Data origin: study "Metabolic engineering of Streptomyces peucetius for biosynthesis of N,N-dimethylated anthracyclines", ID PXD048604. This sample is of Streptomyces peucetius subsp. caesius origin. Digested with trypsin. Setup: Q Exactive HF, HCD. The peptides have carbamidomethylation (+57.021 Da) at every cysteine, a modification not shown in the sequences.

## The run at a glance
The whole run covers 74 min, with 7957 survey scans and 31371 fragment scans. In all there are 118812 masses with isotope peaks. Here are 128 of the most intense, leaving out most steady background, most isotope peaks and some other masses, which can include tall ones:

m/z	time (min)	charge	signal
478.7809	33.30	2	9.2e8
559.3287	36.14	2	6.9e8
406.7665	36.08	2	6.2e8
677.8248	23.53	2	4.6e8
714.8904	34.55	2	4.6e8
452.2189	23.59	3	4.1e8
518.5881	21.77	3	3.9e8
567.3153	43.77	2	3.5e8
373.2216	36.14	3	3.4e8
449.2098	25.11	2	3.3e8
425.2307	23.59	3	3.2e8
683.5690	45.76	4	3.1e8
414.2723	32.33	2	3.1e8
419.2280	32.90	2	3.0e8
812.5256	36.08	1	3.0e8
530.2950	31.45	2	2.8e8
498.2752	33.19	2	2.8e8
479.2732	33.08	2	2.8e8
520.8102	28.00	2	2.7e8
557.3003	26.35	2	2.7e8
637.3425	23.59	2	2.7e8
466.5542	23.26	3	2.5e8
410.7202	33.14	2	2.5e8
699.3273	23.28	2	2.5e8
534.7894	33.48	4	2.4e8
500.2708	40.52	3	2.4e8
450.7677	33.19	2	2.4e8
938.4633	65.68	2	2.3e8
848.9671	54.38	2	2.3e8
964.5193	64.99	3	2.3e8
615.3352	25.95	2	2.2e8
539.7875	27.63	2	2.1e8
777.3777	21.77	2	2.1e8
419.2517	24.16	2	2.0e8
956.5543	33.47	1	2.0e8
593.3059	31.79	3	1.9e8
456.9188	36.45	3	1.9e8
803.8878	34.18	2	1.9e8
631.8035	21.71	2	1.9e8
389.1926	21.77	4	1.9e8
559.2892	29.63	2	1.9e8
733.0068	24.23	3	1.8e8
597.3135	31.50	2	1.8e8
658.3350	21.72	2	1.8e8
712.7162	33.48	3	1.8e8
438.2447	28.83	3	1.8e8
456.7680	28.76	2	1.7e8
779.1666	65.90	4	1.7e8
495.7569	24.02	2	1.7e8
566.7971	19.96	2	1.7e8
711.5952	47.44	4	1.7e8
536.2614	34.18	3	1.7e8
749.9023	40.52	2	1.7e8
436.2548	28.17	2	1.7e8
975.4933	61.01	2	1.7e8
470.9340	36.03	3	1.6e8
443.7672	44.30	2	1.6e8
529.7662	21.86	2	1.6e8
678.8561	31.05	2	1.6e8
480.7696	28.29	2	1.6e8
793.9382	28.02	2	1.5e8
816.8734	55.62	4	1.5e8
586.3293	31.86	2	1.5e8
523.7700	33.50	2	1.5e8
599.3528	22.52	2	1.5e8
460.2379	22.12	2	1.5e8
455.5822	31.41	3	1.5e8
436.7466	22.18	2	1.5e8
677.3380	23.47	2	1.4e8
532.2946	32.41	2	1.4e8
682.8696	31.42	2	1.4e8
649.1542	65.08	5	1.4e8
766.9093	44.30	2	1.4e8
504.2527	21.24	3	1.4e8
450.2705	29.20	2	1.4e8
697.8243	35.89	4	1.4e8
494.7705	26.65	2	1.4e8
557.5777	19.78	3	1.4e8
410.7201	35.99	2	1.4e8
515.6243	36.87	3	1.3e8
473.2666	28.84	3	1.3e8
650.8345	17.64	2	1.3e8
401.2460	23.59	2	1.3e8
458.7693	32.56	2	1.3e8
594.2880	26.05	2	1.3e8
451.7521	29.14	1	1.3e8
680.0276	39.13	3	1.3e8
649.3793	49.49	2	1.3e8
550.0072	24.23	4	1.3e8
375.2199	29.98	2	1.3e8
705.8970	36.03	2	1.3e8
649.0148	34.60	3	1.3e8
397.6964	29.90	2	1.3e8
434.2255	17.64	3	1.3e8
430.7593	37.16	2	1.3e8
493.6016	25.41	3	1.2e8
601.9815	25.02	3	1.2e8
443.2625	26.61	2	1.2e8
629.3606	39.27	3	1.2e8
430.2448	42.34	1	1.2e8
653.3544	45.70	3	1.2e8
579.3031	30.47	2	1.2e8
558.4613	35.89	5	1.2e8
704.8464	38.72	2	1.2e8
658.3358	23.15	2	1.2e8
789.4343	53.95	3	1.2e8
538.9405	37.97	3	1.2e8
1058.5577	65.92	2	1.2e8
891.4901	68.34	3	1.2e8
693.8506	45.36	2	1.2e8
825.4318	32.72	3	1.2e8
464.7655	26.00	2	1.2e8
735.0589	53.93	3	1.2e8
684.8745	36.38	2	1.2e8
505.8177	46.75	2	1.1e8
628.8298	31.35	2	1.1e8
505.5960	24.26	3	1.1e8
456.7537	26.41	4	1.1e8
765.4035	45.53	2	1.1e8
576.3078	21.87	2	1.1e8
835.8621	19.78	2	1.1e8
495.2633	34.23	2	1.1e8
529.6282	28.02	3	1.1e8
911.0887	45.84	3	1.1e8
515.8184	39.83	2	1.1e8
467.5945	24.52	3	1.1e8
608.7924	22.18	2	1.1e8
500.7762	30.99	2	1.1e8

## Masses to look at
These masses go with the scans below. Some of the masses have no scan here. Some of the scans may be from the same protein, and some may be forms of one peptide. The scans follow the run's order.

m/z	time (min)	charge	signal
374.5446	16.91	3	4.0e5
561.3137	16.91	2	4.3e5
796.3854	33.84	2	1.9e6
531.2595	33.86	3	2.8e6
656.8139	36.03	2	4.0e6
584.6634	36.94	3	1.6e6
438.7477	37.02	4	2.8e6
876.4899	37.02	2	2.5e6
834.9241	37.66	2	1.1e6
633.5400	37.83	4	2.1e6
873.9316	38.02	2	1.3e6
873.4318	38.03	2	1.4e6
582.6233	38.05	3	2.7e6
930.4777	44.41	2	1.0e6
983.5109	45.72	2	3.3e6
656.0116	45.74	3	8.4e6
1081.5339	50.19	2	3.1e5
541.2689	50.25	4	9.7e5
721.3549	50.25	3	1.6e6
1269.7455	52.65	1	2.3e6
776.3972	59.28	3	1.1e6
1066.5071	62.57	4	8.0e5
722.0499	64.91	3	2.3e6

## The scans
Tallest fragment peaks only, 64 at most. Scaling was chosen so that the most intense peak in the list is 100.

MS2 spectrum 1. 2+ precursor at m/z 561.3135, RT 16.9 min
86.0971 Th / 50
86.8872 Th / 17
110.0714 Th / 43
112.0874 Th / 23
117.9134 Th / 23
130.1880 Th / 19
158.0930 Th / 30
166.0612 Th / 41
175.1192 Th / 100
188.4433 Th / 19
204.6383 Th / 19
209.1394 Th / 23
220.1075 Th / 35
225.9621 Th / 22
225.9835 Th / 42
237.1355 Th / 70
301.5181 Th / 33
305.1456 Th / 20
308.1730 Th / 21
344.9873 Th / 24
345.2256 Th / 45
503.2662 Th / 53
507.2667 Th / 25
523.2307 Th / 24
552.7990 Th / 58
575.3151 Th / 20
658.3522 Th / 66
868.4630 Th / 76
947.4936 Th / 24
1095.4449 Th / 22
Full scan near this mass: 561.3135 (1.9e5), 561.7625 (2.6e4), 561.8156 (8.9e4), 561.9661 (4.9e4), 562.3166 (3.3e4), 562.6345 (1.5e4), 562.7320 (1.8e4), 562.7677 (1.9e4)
ID: VHARPSEGLR
Confidence: very strong, 99%
Fragment ions:
- 86.10: imm(L/I)
- 110.07: imm(H)
- 112.09: imm(R-17)
- 158.09: y1-17
- 175.12: y1
- 209.14: a2
- 237.14: b2
- 308.17: b3
- 345.23: y3
- 503.27: y9-17^2
- 552.80: prec-17^2
- 658.35: y6
- 868.46: y8-17

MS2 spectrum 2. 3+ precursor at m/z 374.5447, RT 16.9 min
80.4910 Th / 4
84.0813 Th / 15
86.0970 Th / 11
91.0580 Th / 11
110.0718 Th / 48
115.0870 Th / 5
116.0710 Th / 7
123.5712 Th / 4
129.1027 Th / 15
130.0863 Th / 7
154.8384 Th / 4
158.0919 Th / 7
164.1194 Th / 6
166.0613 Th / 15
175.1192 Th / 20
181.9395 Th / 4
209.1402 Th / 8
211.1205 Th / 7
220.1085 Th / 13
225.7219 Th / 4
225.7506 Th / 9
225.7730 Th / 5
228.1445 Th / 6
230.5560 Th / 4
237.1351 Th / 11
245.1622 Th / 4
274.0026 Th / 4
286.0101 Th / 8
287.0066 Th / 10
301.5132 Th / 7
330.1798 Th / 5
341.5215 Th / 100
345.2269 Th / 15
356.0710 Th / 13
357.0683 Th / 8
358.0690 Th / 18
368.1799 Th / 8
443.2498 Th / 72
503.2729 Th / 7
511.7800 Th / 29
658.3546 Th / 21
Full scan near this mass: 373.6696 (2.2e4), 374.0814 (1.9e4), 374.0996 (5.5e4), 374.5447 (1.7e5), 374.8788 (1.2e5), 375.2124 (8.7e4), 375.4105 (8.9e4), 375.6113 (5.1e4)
The same neutral mass as scan 1, at another charge and at about the same time. Shared peaks include that scan's b2, y1, y3 and y6.
ID: VHARPSEGLR
Confidence: very strong, 99%
Fragment ions:
- 86.10: imm(L/I)
- 110.07: imm(H)
- 158.09: y1-17
- 175.12: y1
- 209.14: a2
- 228.14: AR internal
- 237.14: b2
- 341.52: y9^3
- 345.23: y3
- 443.25: y8^2
- 511.78: y9^2
- 658.35: y6

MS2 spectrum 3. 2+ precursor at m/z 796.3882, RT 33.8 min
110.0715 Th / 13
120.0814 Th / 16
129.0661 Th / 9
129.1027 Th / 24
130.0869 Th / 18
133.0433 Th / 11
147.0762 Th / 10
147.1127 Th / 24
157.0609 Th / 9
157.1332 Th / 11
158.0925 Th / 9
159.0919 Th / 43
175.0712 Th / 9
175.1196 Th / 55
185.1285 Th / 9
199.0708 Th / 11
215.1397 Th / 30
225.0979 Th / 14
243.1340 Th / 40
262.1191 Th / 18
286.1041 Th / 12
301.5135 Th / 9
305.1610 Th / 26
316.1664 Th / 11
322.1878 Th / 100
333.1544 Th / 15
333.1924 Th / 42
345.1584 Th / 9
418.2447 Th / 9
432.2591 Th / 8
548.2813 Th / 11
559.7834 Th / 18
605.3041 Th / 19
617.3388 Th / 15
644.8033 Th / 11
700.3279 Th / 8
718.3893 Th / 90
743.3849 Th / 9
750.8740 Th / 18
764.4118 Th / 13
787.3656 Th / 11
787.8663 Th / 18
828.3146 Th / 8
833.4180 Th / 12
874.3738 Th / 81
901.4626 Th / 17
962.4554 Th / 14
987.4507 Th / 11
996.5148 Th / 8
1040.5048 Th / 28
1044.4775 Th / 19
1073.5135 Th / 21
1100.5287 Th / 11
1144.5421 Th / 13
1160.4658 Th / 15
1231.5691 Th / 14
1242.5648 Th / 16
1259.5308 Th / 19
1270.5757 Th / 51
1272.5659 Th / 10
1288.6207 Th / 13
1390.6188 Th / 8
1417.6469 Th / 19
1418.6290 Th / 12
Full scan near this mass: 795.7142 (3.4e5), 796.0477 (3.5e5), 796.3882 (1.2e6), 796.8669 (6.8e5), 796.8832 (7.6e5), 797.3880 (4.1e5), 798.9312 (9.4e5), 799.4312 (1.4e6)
ID: LACEREDLGPEFR
Confidence: strong, 90%
Fragment ions:
- 120.08: imm(F)
- 133.04: imm(C(cam))
- 157.13: a2
- 158.09: y1-17
- 175.12: y1
- 185.13: b2
- 305.16: y2-17
- 322.19: y2
- 345.16: b3
- 548.28: y4
- 559.78: y9^2
- 605.30: y5
- 718.39: y6
- 787.87: prec-17^2
- 833.42: y7
- 874.37: b7
- 962.46: y8
- 987.45: b8
- 1044.48: b9
- 1270.58: b11
- 1390.62: y11-17
- 1417.65: b12
Probable co-eluting peptide: SSEGSAGDHFGQVWK (2+), giving y1 147.11, b2 175.07, y2 333.19, y3 432.26, y5 617.34, y6 764.41, b9 828.31, y7 901.46, y9 1073.51, b12 1160.47, b13 1259.53

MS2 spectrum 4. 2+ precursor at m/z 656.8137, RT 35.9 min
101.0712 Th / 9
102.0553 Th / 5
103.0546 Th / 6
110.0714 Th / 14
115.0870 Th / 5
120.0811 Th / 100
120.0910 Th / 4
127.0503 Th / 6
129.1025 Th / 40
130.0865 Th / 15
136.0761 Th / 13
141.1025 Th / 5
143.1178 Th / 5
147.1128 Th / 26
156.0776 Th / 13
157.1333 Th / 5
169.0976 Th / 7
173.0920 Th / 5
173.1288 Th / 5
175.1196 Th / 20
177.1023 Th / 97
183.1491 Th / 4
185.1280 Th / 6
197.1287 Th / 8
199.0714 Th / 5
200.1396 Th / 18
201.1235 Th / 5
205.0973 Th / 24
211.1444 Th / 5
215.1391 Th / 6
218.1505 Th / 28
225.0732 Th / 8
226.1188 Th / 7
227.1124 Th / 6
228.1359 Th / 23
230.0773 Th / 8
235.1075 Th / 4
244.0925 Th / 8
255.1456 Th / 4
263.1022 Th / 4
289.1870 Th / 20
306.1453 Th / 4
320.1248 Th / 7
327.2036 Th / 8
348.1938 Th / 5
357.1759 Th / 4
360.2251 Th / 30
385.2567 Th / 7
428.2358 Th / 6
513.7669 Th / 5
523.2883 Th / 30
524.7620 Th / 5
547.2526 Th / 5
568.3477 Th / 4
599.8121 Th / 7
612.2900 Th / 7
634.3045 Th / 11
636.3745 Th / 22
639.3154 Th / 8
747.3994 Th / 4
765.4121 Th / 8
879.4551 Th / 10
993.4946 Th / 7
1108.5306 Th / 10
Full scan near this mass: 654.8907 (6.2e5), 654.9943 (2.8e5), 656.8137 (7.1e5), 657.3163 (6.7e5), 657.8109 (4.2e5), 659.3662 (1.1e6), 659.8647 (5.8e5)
ID: GFDNNELYAAAK
Confidence: very strong, 99%
Fragment ions:
- 102.06: imm(E)
- 120.08: imm(F)
- 129.10: y1-18
- 130.09: y1-17
- 136.08: imm(Y)
- 147.11: y1
- 177.10: a2
- 200.14: y2-18
- 201.12: y2-17
- 205.10: b2
- 218.15: y2
- 230.08: DN internal
- 235.11: YA internal
- 244.09: NE internal
- 263.10: FD internal
- 289.19: y3
- 306.15: YAA internal
- 320.12: b3
- 348.19: LYA internal
- 357.18: NEL internal
- 360.23: y4
- 523.29: y5
- 636.37: y6
- 747.40: y7-18
- 765.41: y7
- 879.46: y8
- 993.49: y9
- 1108.53: y10

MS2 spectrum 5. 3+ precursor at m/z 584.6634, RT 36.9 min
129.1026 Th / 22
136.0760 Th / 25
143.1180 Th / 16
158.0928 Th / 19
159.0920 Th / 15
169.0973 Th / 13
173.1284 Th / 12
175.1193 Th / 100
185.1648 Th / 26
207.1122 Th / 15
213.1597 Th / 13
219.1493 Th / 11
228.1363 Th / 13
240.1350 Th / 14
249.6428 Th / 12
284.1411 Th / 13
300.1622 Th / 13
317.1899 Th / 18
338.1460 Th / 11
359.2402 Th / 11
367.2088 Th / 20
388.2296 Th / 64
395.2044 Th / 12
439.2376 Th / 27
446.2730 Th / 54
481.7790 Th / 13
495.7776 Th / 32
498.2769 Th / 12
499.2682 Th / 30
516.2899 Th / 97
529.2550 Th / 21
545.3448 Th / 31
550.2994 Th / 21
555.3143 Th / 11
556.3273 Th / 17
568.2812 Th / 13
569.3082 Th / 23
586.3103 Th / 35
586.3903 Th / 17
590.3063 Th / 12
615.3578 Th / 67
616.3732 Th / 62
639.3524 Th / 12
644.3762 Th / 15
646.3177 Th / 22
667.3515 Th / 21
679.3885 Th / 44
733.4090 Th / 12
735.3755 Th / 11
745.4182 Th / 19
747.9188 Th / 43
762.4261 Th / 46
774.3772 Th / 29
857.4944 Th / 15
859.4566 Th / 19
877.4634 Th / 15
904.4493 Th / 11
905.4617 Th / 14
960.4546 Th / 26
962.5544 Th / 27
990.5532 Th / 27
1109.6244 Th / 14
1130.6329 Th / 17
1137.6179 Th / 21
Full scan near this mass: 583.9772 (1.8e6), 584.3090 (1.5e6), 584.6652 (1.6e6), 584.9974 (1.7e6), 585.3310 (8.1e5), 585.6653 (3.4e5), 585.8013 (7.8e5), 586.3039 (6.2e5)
ID: SGLHARPASLFVQAAAR
Confidence: very strong, 99%
Fragment ions:
- 158.09: y1-17
- 169.10: PA internal
- 175.12: y1
- 228.14: VQ internal
- 240.14: b3-18
- 317.19: y3
- 367.21: a4
- 388.23: y4
- 395.20: b4
- 439.24: b9^2
- 481.78: y9^2
- 495.78: b10^2
- 499.27: y5-17
- 516.29: y5
- 569.31: b11^2
- 615.36: y6
- 679.39: y13^2
- 747.92: y14^2
- 762.43: y7
- 859.46: b9-18
- 877.46: b9
- 962.55: a10
- 990.55: b10
- 1109.62: a11
- 1130.63: y11
- 1137.62: b11
Probable co-eluting peptide: VIEHAPEGATEAVSALR (3+), giving b2 213.16, y3 359.24, y4 446.27, y5 545.34, b5 550.30, y7 745.42, b9 904.45

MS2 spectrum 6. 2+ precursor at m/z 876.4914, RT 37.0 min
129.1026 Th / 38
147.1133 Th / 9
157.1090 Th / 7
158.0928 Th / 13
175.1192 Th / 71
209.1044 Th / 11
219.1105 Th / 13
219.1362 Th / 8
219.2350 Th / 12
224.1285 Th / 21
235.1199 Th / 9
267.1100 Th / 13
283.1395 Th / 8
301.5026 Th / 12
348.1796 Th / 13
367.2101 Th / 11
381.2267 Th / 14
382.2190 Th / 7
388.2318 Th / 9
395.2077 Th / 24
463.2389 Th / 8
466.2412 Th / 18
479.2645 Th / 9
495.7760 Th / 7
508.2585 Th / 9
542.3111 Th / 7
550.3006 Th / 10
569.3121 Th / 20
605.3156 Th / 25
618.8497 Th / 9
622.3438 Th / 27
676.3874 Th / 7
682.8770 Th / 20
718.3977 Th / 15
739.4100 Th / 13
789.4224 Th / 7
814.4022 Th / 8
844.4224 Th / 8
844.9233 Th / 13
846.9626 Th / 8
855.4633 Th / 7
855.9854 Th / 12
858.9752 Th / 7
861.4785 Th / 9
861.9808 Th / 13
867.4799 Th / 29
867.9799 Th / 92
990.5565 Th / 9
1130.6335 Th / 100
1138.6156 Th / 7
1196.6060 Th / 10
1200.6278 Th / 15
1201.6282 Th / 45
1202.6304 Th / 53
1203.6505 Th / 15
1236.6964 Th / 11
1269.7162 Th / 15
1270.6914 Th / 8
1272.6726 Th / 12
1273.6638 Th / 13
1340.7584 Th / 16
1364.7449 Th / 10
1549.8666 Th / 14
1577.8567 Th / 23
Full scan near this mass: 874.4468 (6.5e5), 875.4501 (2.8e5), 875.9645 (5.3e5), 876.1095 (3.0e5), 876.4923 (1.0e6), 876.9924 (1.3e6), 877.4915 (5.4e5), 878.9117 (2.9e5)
The same neutral mass as scan 5, in a different charge state and at about the same time. The peaks in common include scan 5's b4, b10, b10^2, b11^2, y1, y4 and y11.
ID: SGLHARPASLFVQAAAR
Confidence: very strong, 99%
Fragment ions:
- 157.11: y1-18
- 158.09: y1-17
- 175.12: y1
- 209.10: HA internal
- 367.21: a4
- 388.23: y4
- 395.21: b4
- 466.24: b5
- 495.78: b10^2
- 569.31: b11^2
- 605.32: b6-17
- 618.85: b12^2
- 622.34: b6
- 682.88: b13^2
- 718.40: b14^2
- 739.41: y14-17^2
- 867.48: prec-18^2
- 867.98: prec-17^2
- 990.56: b10
- 1130.63: y11
- 1236.70: b12
- 1269.72: y12-17
- 1340.76: y13-17
- 1364.74: b13
- 1549.87: a16
- 1577.86: b16

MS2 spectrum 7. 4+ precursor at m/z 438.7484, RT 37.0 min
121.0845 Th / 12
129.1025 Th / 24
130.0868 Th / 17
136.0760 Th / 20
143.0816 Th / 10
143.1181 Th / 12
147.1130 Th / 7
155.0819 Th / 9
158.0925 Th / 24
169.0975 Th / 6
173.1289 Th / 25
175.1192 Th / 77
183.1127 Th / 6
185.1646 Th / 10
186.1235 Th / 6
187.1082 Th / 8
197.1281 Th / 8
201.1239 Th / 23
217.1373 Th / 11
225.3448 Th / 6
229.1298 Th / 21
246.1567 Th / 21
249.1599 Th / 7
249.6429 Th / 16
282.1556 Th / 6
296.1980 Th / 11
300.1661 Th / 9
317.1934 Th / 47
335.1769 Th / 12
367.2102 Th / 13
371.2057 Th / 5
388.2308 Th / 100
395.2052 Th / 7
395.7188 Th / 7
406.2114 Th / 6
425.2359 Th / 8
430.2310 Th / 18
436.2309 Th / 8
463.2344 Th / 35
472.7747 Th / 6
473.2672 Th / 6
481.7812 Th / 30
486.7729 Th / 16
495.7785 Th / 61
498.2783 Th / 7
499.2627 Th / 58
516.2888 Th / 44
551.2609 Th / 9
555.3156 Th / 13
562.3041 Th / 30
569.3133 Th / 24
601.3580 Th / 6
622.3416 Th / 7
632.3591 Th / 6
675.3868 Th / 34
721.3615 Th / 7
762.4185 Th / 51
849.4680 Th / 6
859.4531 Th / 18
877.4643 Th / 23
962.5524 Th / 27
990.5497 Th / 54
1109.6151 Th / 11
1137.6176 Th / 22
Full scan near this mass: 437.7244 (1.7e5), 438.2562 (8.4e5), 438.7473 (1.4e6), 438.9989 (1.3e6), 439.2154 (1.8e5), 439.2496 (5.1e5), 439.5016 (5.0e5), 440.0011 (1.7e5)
The same neutral mass as scan 6, in a different charge state and at about the same time. Shared peaks include scan 6's b4, b6, b10, b10^2, b11^2, y1 and y4.
ID: SGLHARPASLFVQAAAR
Confidence: very strong, 99%
Fragment ions:
- 143.08: AA internal
- 158.09: y1-17
- 169.10: PA internal
- 175.12: y1
- 229.13: y2-17
- 246.16: y2
- 300.17: y3-17
- 317.19: y3
- 367.21: a4
- 371.21: y4-17
- 388.23: y4
- 395.21: b4
- 395.72: b8^2
- 430.23: b9-18^2
- 472.77: y9-18^2
- 486.77: b10-18^2
- 495.78: b10^2
- 499.26: y5-17
- 516.29: y5
- 569.31: b11^2
- 622.34: b6
- 849.47: a9
- 859.45: b9-18
- 877.46: b9
- 962.55: y9
- 990.55: b10
- 1137.62: b11
Probable co-eluting peptide: ISLVGAGMK (2+), giving y1 147.11, b2 201.12, y3 335.18, y4 406.21, y5 463.23, y6 562.30, y7 675.39, y8 762.42

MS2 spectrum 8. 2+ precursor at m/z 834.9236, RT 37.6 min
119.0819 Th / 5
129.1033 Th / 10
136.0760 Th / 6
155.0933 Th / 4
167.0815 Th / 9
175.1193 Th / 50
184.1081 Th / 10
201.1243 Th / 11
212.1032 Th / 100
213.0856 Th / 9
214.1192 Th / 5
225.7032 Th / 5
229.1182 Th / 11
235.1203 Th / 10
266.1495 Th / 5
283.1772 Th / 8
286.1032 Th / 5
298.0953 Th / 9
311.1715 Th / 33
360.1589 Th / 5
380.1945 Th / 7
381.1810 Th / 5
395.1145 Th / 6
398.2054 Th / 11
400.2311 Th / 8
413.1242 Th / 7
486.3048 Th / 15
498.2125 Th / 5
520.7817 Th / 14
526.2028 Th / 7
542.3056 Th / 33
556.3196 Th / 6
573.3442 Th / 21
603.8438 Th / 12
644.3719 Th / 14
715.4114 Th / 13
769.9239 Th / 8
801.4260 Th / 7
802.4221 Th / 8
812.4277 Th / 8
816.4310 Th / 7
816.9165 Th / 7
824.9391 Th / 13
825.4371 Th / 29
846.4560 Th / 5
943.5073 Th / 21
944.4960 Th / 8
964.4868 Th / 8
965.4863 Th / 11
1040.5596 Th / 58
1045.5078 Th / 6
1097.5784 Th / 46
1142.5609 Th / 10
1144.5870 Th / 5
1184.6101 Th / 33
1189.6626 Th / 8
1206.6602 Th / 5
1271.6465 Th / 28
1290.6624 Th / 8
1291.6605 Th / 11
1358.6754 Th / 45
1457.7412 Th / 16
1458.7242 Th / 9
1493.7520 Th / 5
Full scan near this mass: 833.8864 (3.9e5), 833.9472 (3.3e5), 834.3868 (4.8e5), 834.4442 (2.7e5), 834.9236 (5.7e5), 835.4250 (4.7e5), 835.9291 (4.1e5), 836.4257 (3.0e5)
ID: PNVSSSGPPMAASPLTR
Confidence: very strong, 99%
Fragment ions:
- 175.12: y1
- 184.11: a2
- 212.10: b2
- 214.12: NV internal
- 283.18: a3
- 311.17: b3
- 380.19: b4-18
- 381.18: b4-17
- 398.21: b4
- 486.30: y4
- 520.78: y10^2
- 573.34: y5
- 644.37: y6
- 715.41: y7
- 846.46: y8
- 943.51: y9
- 1040.56: y10
- 1097.58: y11
- 1184.61: y12
- 1271.65: y13
- 1358.68: y14
- 1457.74: y15

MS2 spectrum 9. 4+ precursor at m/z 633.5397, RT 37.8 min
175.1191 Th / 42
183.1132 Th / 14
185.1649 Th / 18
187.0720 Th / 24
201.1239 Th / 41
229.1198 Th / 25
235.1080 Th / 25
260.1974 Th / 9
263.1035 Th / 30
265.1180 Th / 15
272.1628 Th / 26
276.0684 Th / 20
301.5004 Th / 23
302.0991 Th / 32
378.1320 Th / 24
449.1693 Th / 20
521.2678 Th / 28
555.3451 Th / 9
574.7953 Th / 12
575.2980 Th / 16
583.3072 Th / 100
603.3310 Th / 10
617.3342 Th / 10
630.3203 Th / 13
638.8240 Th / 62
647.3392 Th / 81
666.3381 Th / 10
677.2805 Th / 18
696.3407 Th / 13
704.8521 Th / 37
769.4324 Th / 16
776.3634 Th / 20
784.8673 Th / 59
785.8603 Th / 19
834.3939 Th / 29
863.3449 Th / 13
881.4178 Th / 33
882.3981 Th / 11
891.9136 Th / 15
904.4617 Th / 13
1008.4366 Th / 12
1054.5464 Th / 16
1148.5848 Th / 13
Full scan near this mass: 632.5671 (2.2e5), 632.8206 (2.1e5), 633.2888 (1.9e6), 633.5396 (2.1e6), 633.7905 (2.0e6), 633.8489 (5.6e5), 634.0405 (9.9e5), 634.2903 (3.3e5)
ID: IDFDADADVCDQPTLEEHQRR isolated at M+1
Confidence: strong, 90%
Fragment ions:
- 175.12: y1
- 187.07: DA internal
- 201.12: a2
- 229.12: b2
- 235.11: DF-28 internal
- 263.10: DF internal
- 302.10: DAD internal
- 378.13: DFD internal
- 449.17: DFDA internal
- 574.80: y9-17^2
- 575.30: y9-17^2 13C
- 583.31: y9^2
- 638.82: y10-17^2
- 647.34: y10^2
- 677.28: b6
- 696.34: y11-17^2
- 704.85: y11^2
- 784.87: y12^2
- 834.39: y13^2
- 863.34: b8
- 891.91: y14^2
- 1148.58: y9-17

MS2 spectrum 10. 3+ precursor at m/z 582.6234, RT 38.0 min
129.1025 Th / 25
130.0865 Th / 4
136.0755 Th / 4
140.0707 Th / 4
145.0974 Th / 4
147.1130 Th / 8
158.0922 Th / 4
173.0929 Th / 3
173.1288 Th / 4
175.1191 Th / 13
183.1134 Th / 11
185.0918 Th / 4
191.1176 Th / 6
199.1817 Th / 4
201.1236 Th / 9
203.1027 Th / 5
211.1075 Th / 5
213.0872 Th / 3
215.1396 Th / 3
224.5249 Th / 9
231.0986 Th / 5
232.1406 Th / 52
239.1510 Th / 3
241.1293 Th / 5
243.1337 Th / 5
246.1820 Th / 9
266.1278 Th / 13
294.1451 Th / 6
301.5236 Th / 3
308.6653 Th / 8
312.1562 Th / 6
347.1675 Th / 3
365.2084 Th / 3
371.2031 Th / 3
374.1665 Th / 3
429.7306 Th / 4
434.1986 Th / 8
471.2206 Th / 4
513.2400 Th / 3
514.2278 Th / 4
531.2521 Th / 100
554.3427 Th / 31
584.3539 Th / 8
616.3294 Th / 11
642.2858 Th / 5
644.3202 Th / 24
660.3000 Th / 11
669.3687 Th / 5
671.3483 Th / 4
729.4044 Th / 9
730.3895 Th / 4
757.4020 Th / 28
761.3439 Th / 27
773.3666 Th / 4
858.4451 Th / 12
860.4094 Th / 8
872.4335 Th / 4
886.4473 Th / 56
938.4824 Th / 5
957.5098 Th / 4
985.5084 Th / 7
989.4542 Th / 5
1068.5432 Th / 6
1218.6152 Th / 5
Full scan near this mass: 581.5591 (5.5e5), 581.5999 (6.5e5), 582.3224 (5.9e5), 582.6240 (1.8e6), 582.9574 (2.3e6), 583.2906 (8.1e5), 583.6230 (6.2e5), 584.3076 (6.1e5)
ID: VRDCLLEVTEPSDGR
Confidence: very strong, 99%
Fragment ions:
- 158.09: y1-17
- 173.13: VT-28 internal
- 175.12: y1
- 183.11: VT-18 internal
- 185.09: PS internal
- 201.12: VT internal
- 203.10: TE-28 internal
- 213.09: TE-18 internal
- 215.14: LE-28 internal
- 231.10: TE internal
- 232.14: y2
- 239.15: b2-17
- 243.13: LE internal
- 266.13: y5^2
- 347.17: y3
- 371.20: b3
- 434.20: y4
- 513.24: y5-18
- 514.23: y5-17
- 531.25: y5
- 642.29: y6-18
- 644.32: b5
- 660.30: y6
- 729.40: a6
- 757.40: b6
- 761.34: y7
- 858.45: a7
- 860.41: y8
- 886.45: b7
- 985.51: b8
- 989.45: y9
- 1068.54: b9-18

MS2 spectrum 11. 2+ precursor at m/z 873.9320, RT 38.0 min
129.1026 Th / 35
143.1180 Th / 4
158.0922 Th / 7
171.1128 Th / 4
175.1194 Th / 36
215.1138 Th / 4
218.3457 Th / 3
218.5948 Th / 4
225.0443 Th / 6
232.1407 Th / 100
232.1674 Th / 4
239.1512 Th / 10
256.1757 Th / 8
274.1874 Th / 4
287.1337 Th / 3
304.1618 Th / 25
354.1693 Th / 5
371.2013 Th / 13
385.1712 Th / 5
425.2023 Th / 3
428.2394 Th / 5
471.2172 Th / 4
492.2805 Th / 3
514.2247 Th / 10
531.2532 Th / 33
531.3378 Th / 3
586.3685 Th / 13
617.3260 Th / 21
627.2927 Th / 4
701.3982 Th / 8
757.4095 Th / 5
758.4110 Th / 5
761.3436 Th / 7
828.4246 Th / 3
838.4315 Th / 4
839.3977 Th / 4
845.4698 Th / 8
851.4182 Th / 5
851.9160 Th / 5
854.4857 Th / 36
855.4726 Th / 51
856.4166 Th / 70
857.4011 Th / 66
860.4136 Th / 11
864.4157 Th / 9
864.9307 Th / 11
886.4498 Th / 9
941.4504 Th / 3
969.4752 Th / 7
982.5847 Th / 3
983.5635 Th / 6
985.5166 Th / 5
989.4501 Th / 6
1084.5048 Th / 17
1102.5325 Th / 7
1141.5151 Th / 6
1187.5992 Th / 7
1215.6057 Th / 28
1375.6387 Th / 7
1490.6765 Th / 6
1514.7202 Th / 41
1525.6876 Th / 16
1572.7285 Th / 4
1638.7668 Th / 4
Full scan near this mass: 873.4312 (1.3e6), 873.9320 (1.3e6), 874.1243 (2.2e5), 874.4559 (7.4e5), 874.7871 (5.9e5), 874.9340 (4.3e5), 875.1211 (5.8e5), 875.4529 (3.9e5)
ID: VRDCLLEVTEPSDGR isolated at M+1
Confidence: very strong, 98%
Fragment ions:
- 158.09: y1-17
- 175.12: y1
- 215.11: y2-17
- 232.14: y2
- 239.15: b2-17
- 256.18: b2
- 371.20: b3
- 514.22: y5-17
- 531.25: y5
- 627.29: b5-17
- 757.41: b6
- 758.41: b6 13C
- 761.34: y7
- 860.41: y8
- 864.42: prec-18^2
- 886.45: b7
- 985.52: b8
- 989.45: y9
- 1102.53: y10
- 1215.61: b10
- 1375.64: y12
- 1490.68: y13
- 1514.72: b13

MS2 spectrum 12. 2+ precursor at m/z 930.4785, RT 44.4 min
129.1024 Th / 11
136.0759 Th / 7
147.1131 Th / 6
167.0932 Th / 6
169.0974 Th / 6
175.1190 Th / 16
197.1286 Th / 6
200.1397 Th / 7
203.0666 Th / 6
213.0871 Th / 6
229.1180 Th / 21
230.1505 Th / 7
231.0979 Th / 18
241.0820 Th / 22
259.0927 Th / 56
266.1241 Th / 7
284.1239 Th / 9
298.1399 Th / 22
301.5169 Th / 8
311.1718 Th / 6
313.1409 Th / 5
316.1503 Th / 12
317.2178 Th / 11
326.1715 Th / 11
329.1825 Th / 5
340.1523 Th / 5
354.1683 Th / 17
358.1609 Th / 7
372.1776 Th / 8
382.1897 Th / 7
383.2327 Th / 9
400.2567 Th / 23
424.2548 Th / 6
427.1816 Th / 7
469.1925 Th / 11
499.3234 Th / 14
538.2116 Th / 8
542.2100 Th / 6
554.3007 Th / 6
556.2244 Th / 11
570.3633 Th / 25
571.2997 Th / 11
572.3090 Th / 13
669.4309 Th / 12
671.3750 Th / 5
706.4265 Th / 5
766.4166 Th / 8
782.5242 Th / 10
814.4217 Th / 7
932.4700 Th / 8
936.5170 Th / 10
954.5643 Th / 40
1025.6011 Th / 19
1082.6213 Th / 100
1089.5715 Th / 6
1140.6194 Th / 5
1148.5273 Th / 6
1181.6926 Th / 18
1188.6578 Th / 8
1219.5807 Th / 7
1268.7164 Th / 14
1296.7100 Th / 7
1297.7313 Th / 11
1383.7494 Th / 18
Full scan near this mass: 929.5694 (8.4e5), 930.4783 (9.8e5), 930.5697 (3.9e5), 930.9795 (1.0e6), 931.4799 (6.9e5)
ID: none found

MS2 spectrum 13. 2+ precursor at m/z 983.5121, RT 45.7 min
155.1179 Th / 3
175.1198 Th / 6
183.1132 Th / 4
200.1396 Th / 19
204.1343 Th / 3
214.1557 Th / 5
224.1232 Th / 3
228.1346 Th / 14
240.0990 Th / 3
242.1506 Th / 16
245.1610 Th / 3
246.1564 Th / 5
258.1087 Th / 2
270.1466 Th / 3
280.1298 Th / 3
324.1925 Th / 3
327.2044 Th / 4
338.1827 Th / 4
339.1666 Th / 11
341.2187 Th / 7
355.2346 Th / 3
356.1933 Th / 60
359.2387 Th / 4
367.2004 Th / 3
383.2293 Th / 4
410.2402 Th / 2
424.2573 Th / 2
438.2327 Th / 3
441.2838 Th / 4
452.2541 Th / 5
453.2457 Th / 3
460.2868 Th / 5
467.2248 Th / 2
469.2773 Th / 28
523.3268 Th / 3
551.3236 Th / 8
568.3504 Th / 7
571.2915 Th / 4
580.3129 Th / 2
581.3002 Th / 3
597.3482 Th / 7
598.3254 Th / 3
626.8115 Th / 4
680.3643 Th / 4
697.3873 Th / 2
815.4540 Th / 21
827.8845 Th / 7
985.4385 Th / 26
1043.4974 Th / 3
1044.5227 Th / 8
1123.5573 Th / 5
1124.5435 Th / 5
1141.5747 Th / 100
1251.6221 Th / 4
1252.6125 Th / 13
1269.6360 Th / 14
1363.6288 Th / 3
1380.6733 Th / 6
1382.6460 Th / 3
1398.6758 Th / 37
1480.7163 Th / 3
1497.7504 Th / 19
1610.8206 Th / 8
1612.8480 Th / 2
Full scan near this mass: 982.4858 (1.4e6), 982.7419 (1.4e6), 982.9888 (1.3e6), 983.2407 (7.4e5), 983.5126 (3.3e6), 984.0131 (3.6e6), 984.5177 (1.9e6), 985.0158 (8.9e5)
ID: NLQLVEQPGGDFAHTIAR
Confidence: very strong, 99%
Fragment ions:
- 175.12: y1
- 200.14: a2
- 214.16: LQ-28 internal
- 228.13: b2
- 240.10: EQ-18 internal
- 242.15: LQ internal
- 246.16: y2
- 258.11: EQ internal
- 338.18: b3-18
- 339.17: b3-17
- 341.22: QLV internal
- 355.23: LQL internal
- 356.19: b3
- 359.24: y3
- 441.28: a4
- 452.25: b4-17
- 460.29: y4
- 469.28: b4
- 551.32: b5-17
- 568.35: b5
- 571.29: y11^2
- 597.35: y5
- 626.81: y12-17^2
- 680.36: b6-17
- 697.39: b6
- 815.45: y7
- 1044.52: y10
- 1123.56: y11-18
- 1124.54: y11-17
- 1141.57: y11
- 1251.62: y12-18
- 1252.61: y12-17
- 1269.64: y12
- 1380.67: y13-18
- 1398.68: y13
- 1480.72: y14-17
- 1497.75: y14
- 1610.82: y15

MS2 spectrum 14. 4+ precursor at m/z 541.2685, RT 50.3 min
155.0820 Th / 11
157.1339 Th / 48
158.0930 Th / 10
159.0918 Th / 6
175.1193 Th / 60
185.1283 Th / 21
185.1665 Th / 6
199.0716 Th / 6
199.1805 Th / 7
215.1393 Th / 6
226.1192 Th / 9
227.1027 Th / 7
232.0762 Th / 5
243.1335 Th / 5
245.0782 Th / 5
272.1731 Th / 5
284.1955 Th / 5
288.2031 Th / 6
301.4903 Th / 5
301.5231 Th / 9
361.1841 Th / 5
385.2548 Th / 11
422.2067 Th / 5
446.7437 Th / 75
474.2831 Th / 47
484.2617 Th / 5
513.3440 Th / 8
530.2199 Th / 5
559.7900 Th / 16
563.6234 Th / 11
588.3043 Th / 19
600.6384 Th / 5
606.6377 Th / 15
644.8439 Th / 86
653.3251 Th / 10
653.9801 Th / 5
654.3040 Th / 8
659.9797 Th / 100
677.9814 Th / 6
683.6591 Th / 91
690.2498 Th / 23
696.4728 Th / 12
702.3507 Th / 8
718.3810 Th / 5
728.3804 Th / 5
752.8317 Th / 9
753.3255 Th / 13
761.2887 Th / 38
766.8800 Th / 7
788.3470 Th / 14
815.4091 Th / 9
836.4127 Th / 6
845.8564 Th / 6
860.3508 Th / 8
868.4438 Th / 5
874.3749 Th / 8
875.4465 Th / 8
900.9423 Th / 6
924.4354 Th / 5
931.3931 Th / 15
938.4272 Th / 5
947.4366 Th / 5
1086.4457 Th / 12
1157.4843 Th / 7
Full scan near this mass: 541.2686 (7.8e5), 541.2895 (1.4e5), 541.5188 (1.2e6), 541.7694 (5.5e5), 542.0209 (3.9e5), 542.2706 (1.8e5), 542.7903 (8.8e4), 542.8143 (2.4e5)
Relative to scan 3, this peptide measures about 570.28 Da heavier. Shared peaks include that scan's b2, b7 and y1.
ID: LACEREDLGPEFRDWLR
Confidence: very strong, 99%
Fragment ions:
- 155.08: GP internal
- 157.13: a2
- 158.09: y1-17
- 159.09: imm(W)
- 175.12: y1
- 185.13: b2
- 227.10: PE internal
- 232.08: AC internal
- 245.08: ED internal
- 288.20: y2
- 446.74: y6^2
- 474.28: y3
- 530.22: ERED internal
- 559.79: y8^2
- 563.62: y13^3
- 588.30: y9^2
- 606.64: y14^3
- 644.84: y10^2
- 659.98: y15^3
- 683.66: y16^3
- 728.38: y5-17
- 766.88: y12^2
- 836.41: y13-17^2
- 874.37: b7
- 875.45: y6-17
- 900.94: y14-17^2

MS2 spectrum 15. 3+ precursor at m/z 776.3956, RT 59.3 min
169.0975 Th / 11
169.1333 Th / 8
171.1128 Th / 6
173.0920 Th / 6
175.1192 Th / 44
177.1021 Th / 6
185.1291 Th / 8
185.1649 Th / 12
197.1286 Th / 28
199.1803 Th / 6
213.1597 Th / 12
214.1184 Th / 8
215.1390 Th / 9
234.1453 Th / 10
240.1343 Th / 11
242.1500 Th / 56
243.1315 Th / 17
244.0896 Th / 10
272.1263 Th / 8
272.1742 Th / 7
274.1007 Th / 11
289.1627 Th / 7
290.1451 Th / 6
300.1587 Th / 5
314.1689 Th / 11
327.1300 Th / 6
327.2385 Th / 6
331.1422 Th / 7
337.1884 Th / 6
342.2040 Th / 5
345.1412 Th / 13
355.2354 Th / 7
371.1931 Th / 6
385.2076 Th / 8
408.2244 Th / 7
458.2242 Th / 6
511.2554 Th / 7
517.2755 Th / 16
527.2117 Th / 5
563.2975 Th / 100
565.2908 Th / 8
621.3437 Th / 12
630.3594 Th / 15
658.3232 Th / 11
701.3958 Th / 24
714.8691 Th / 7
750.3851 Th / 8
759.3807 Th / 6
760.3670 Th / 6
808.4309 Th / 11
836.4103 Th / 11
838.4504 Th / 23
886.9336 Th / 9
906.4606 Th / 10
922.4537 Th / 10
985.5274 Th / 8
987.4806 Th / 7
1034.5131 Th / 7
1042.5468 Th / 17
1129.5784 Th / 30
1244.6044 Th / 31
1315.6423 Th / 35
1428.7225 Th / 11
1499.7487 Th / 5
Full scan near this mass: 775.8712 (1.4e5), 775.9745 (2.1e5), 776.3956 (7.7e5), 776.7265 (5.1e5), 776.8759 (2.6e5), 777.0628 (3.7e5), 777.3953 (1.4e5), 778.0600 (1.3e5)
ID: AVLEATQDALADSGFHALNLDR
Confidence: very strong, 99%
Fragment ions:
- 171.11: b2
- 175.12: y1
- 290.15: y2
- 300.16: DAL internal
- 314.17: LEA internal
- 327.13: TQD-18 internal
- 342.20: VLE internal
- 345.14: TQD internal
- 371.19: DALA internal
- 517.28: y4
- 565.29: y10^2
- 630.36: y5
- 658.32: y12^2
- 701.40: y6
- 714.87: y13^2
- 750.39: y14^2
- 838.45: y7
- 922.45: y17^2
- 985.53: y8
- 1042.55: y9
- 1129.58: y10
- 1244.60: y11
- 1315.64: y12
- 1428.72: y13
- 1499.75: y14

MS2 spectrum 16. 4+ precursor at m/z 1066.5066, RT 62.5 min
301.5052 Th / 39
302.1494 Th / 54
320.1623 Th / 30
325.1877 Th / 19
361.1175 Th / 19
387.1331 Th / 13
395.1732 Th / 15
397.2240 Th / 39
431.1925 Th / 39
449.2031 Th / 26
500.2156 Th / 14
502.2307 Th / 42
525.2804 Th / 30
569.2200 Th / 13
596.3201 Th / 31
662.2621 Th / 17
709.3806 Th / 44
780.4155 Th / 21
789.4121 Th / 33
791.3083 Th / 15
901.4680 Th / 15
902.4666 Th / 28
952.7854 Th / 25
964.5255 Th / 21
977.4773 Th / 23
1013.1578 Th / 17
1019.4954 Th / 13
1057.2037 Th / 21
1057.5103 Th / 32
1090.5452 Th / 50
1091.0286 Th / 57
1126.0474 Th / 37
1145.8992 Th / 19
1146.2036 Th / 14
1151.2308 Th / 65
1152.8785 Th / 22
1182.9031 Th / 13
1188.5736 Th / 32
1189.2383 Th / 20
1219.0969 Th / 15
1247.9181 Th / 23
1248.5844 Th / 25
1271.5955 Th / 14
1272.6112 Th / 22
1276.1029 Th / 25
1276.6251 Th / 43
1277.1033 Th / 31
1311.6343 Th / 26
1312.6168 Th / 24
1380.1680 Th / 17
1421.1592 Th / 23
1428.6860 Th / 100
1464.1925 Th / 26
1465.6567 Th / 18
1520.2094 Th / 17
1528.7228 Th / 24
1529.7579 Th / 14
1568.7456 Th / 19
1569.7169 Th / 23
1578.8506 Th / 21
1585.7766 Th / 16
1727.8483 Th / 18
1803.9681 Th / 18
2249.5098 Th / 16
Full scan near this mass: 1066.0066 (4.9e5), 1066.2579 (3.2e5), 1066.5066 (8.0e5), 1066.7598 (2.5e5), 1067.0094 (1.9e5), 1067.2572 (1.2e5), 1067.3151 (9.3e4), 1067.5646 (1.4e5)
ID: AFTEACEPWLQAPHANWAPENFDRAAWEAIAPHAQTR isolated at M+3
Confidence: moderate, 75%
Could also be: AFTEACEPWLQ[+0.9840]APHANWAPENFDRAAWEAIAPHAQTR isolated at M+2 - very weak, 15%
Fragment ions (top candidate):
- 302.15: b3-18
- 320.16: b3
- 361.12: EAC internal
- 387.13: CEP internal
- 397.22: PWL internal
- 431.19: b4-18
- 449.20: b4
- 502.23: b5-18
- 525.28: PWLQ internal
- 596.32: PWLQA internal
- 662.26: b6-18
- 709.38: y6
- 780.42: y7
- 789.41: y14^2
- 791.31: b7-18
- 952.79: y25^3
- 964.53: y9
- 977.48: y17^2
- 1090.55: y19^2
- 1126.05: y20^2
- 1151.23: y30^3
- 1219.10: y21^2
- 1276.10: y22^2
- 1311.63: y23^2
- 1380.17: y24^2
- 1428.69: y25^2
- 1464.19: y26^2

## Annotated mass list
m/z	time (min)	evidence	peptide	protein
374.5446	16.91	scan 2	VHARPSEGLR	-
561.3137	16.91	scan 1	VHARPSEGLR	-
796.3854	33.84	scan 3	LACEREDLGPEFR	galU
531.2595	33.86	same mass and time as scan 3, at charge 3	LACEREDLGPEFR	galU
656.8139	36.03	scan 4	GFDNNELYAAAK	-
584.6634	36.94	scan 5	SGLHARPASLFVQAAAR	-
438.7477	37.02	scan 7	SGLHARPASLFVQAAAR	-
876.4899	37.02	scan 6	SGLHARPASLFVQAAAR	-
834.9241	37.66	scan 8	PNVSSSGPPMAASPLTR	-
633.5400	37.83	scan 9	IDFDADADVCDQPTLEEHQRR isolated at M+1	-
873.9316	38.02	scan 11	VRDCLLEVTEPSDGR isolated at M+1	-
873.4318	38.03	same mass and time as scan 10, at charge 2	VRDCLLEVTEPSDGR	-
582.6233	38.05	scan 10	VRDCLLEVTEPSDGR	-
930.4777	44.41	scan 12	unassigned	-
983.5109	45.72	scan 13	NLQLVEQPGGDFAHTIAR	-
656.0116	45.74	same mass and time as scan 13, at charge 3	NLQLVEQPGGDFAHTIAR	-
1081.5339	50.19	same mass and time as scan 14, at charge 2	LACEREDLGPEFRDWLR	galU
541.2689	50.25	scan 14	LACEREDLGPEFRDWLR	galU
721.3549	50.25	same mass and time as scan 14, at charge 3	LACEREDLGPEFRDWLR	galU
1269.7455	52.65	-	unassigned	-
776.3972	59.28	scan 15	AVLEATQDALADSGFHALNLDR	TetR/AcrR family transcriptional regulator (A0ABY6IAN2)
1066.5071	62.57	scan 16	AFTEACEPWLQAPHANWAPENFDRAAWEAIAPHAQTR isolated at M+3 (uncertain)	-
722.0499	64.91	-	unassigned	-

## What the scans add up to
- Scans 3 and 14: 2 peptides of UTP--glucose-1-phosphate uridylyltransferase (galU, A0ABY6I6N6). These scans cover residues 285-301 of its 308 residues.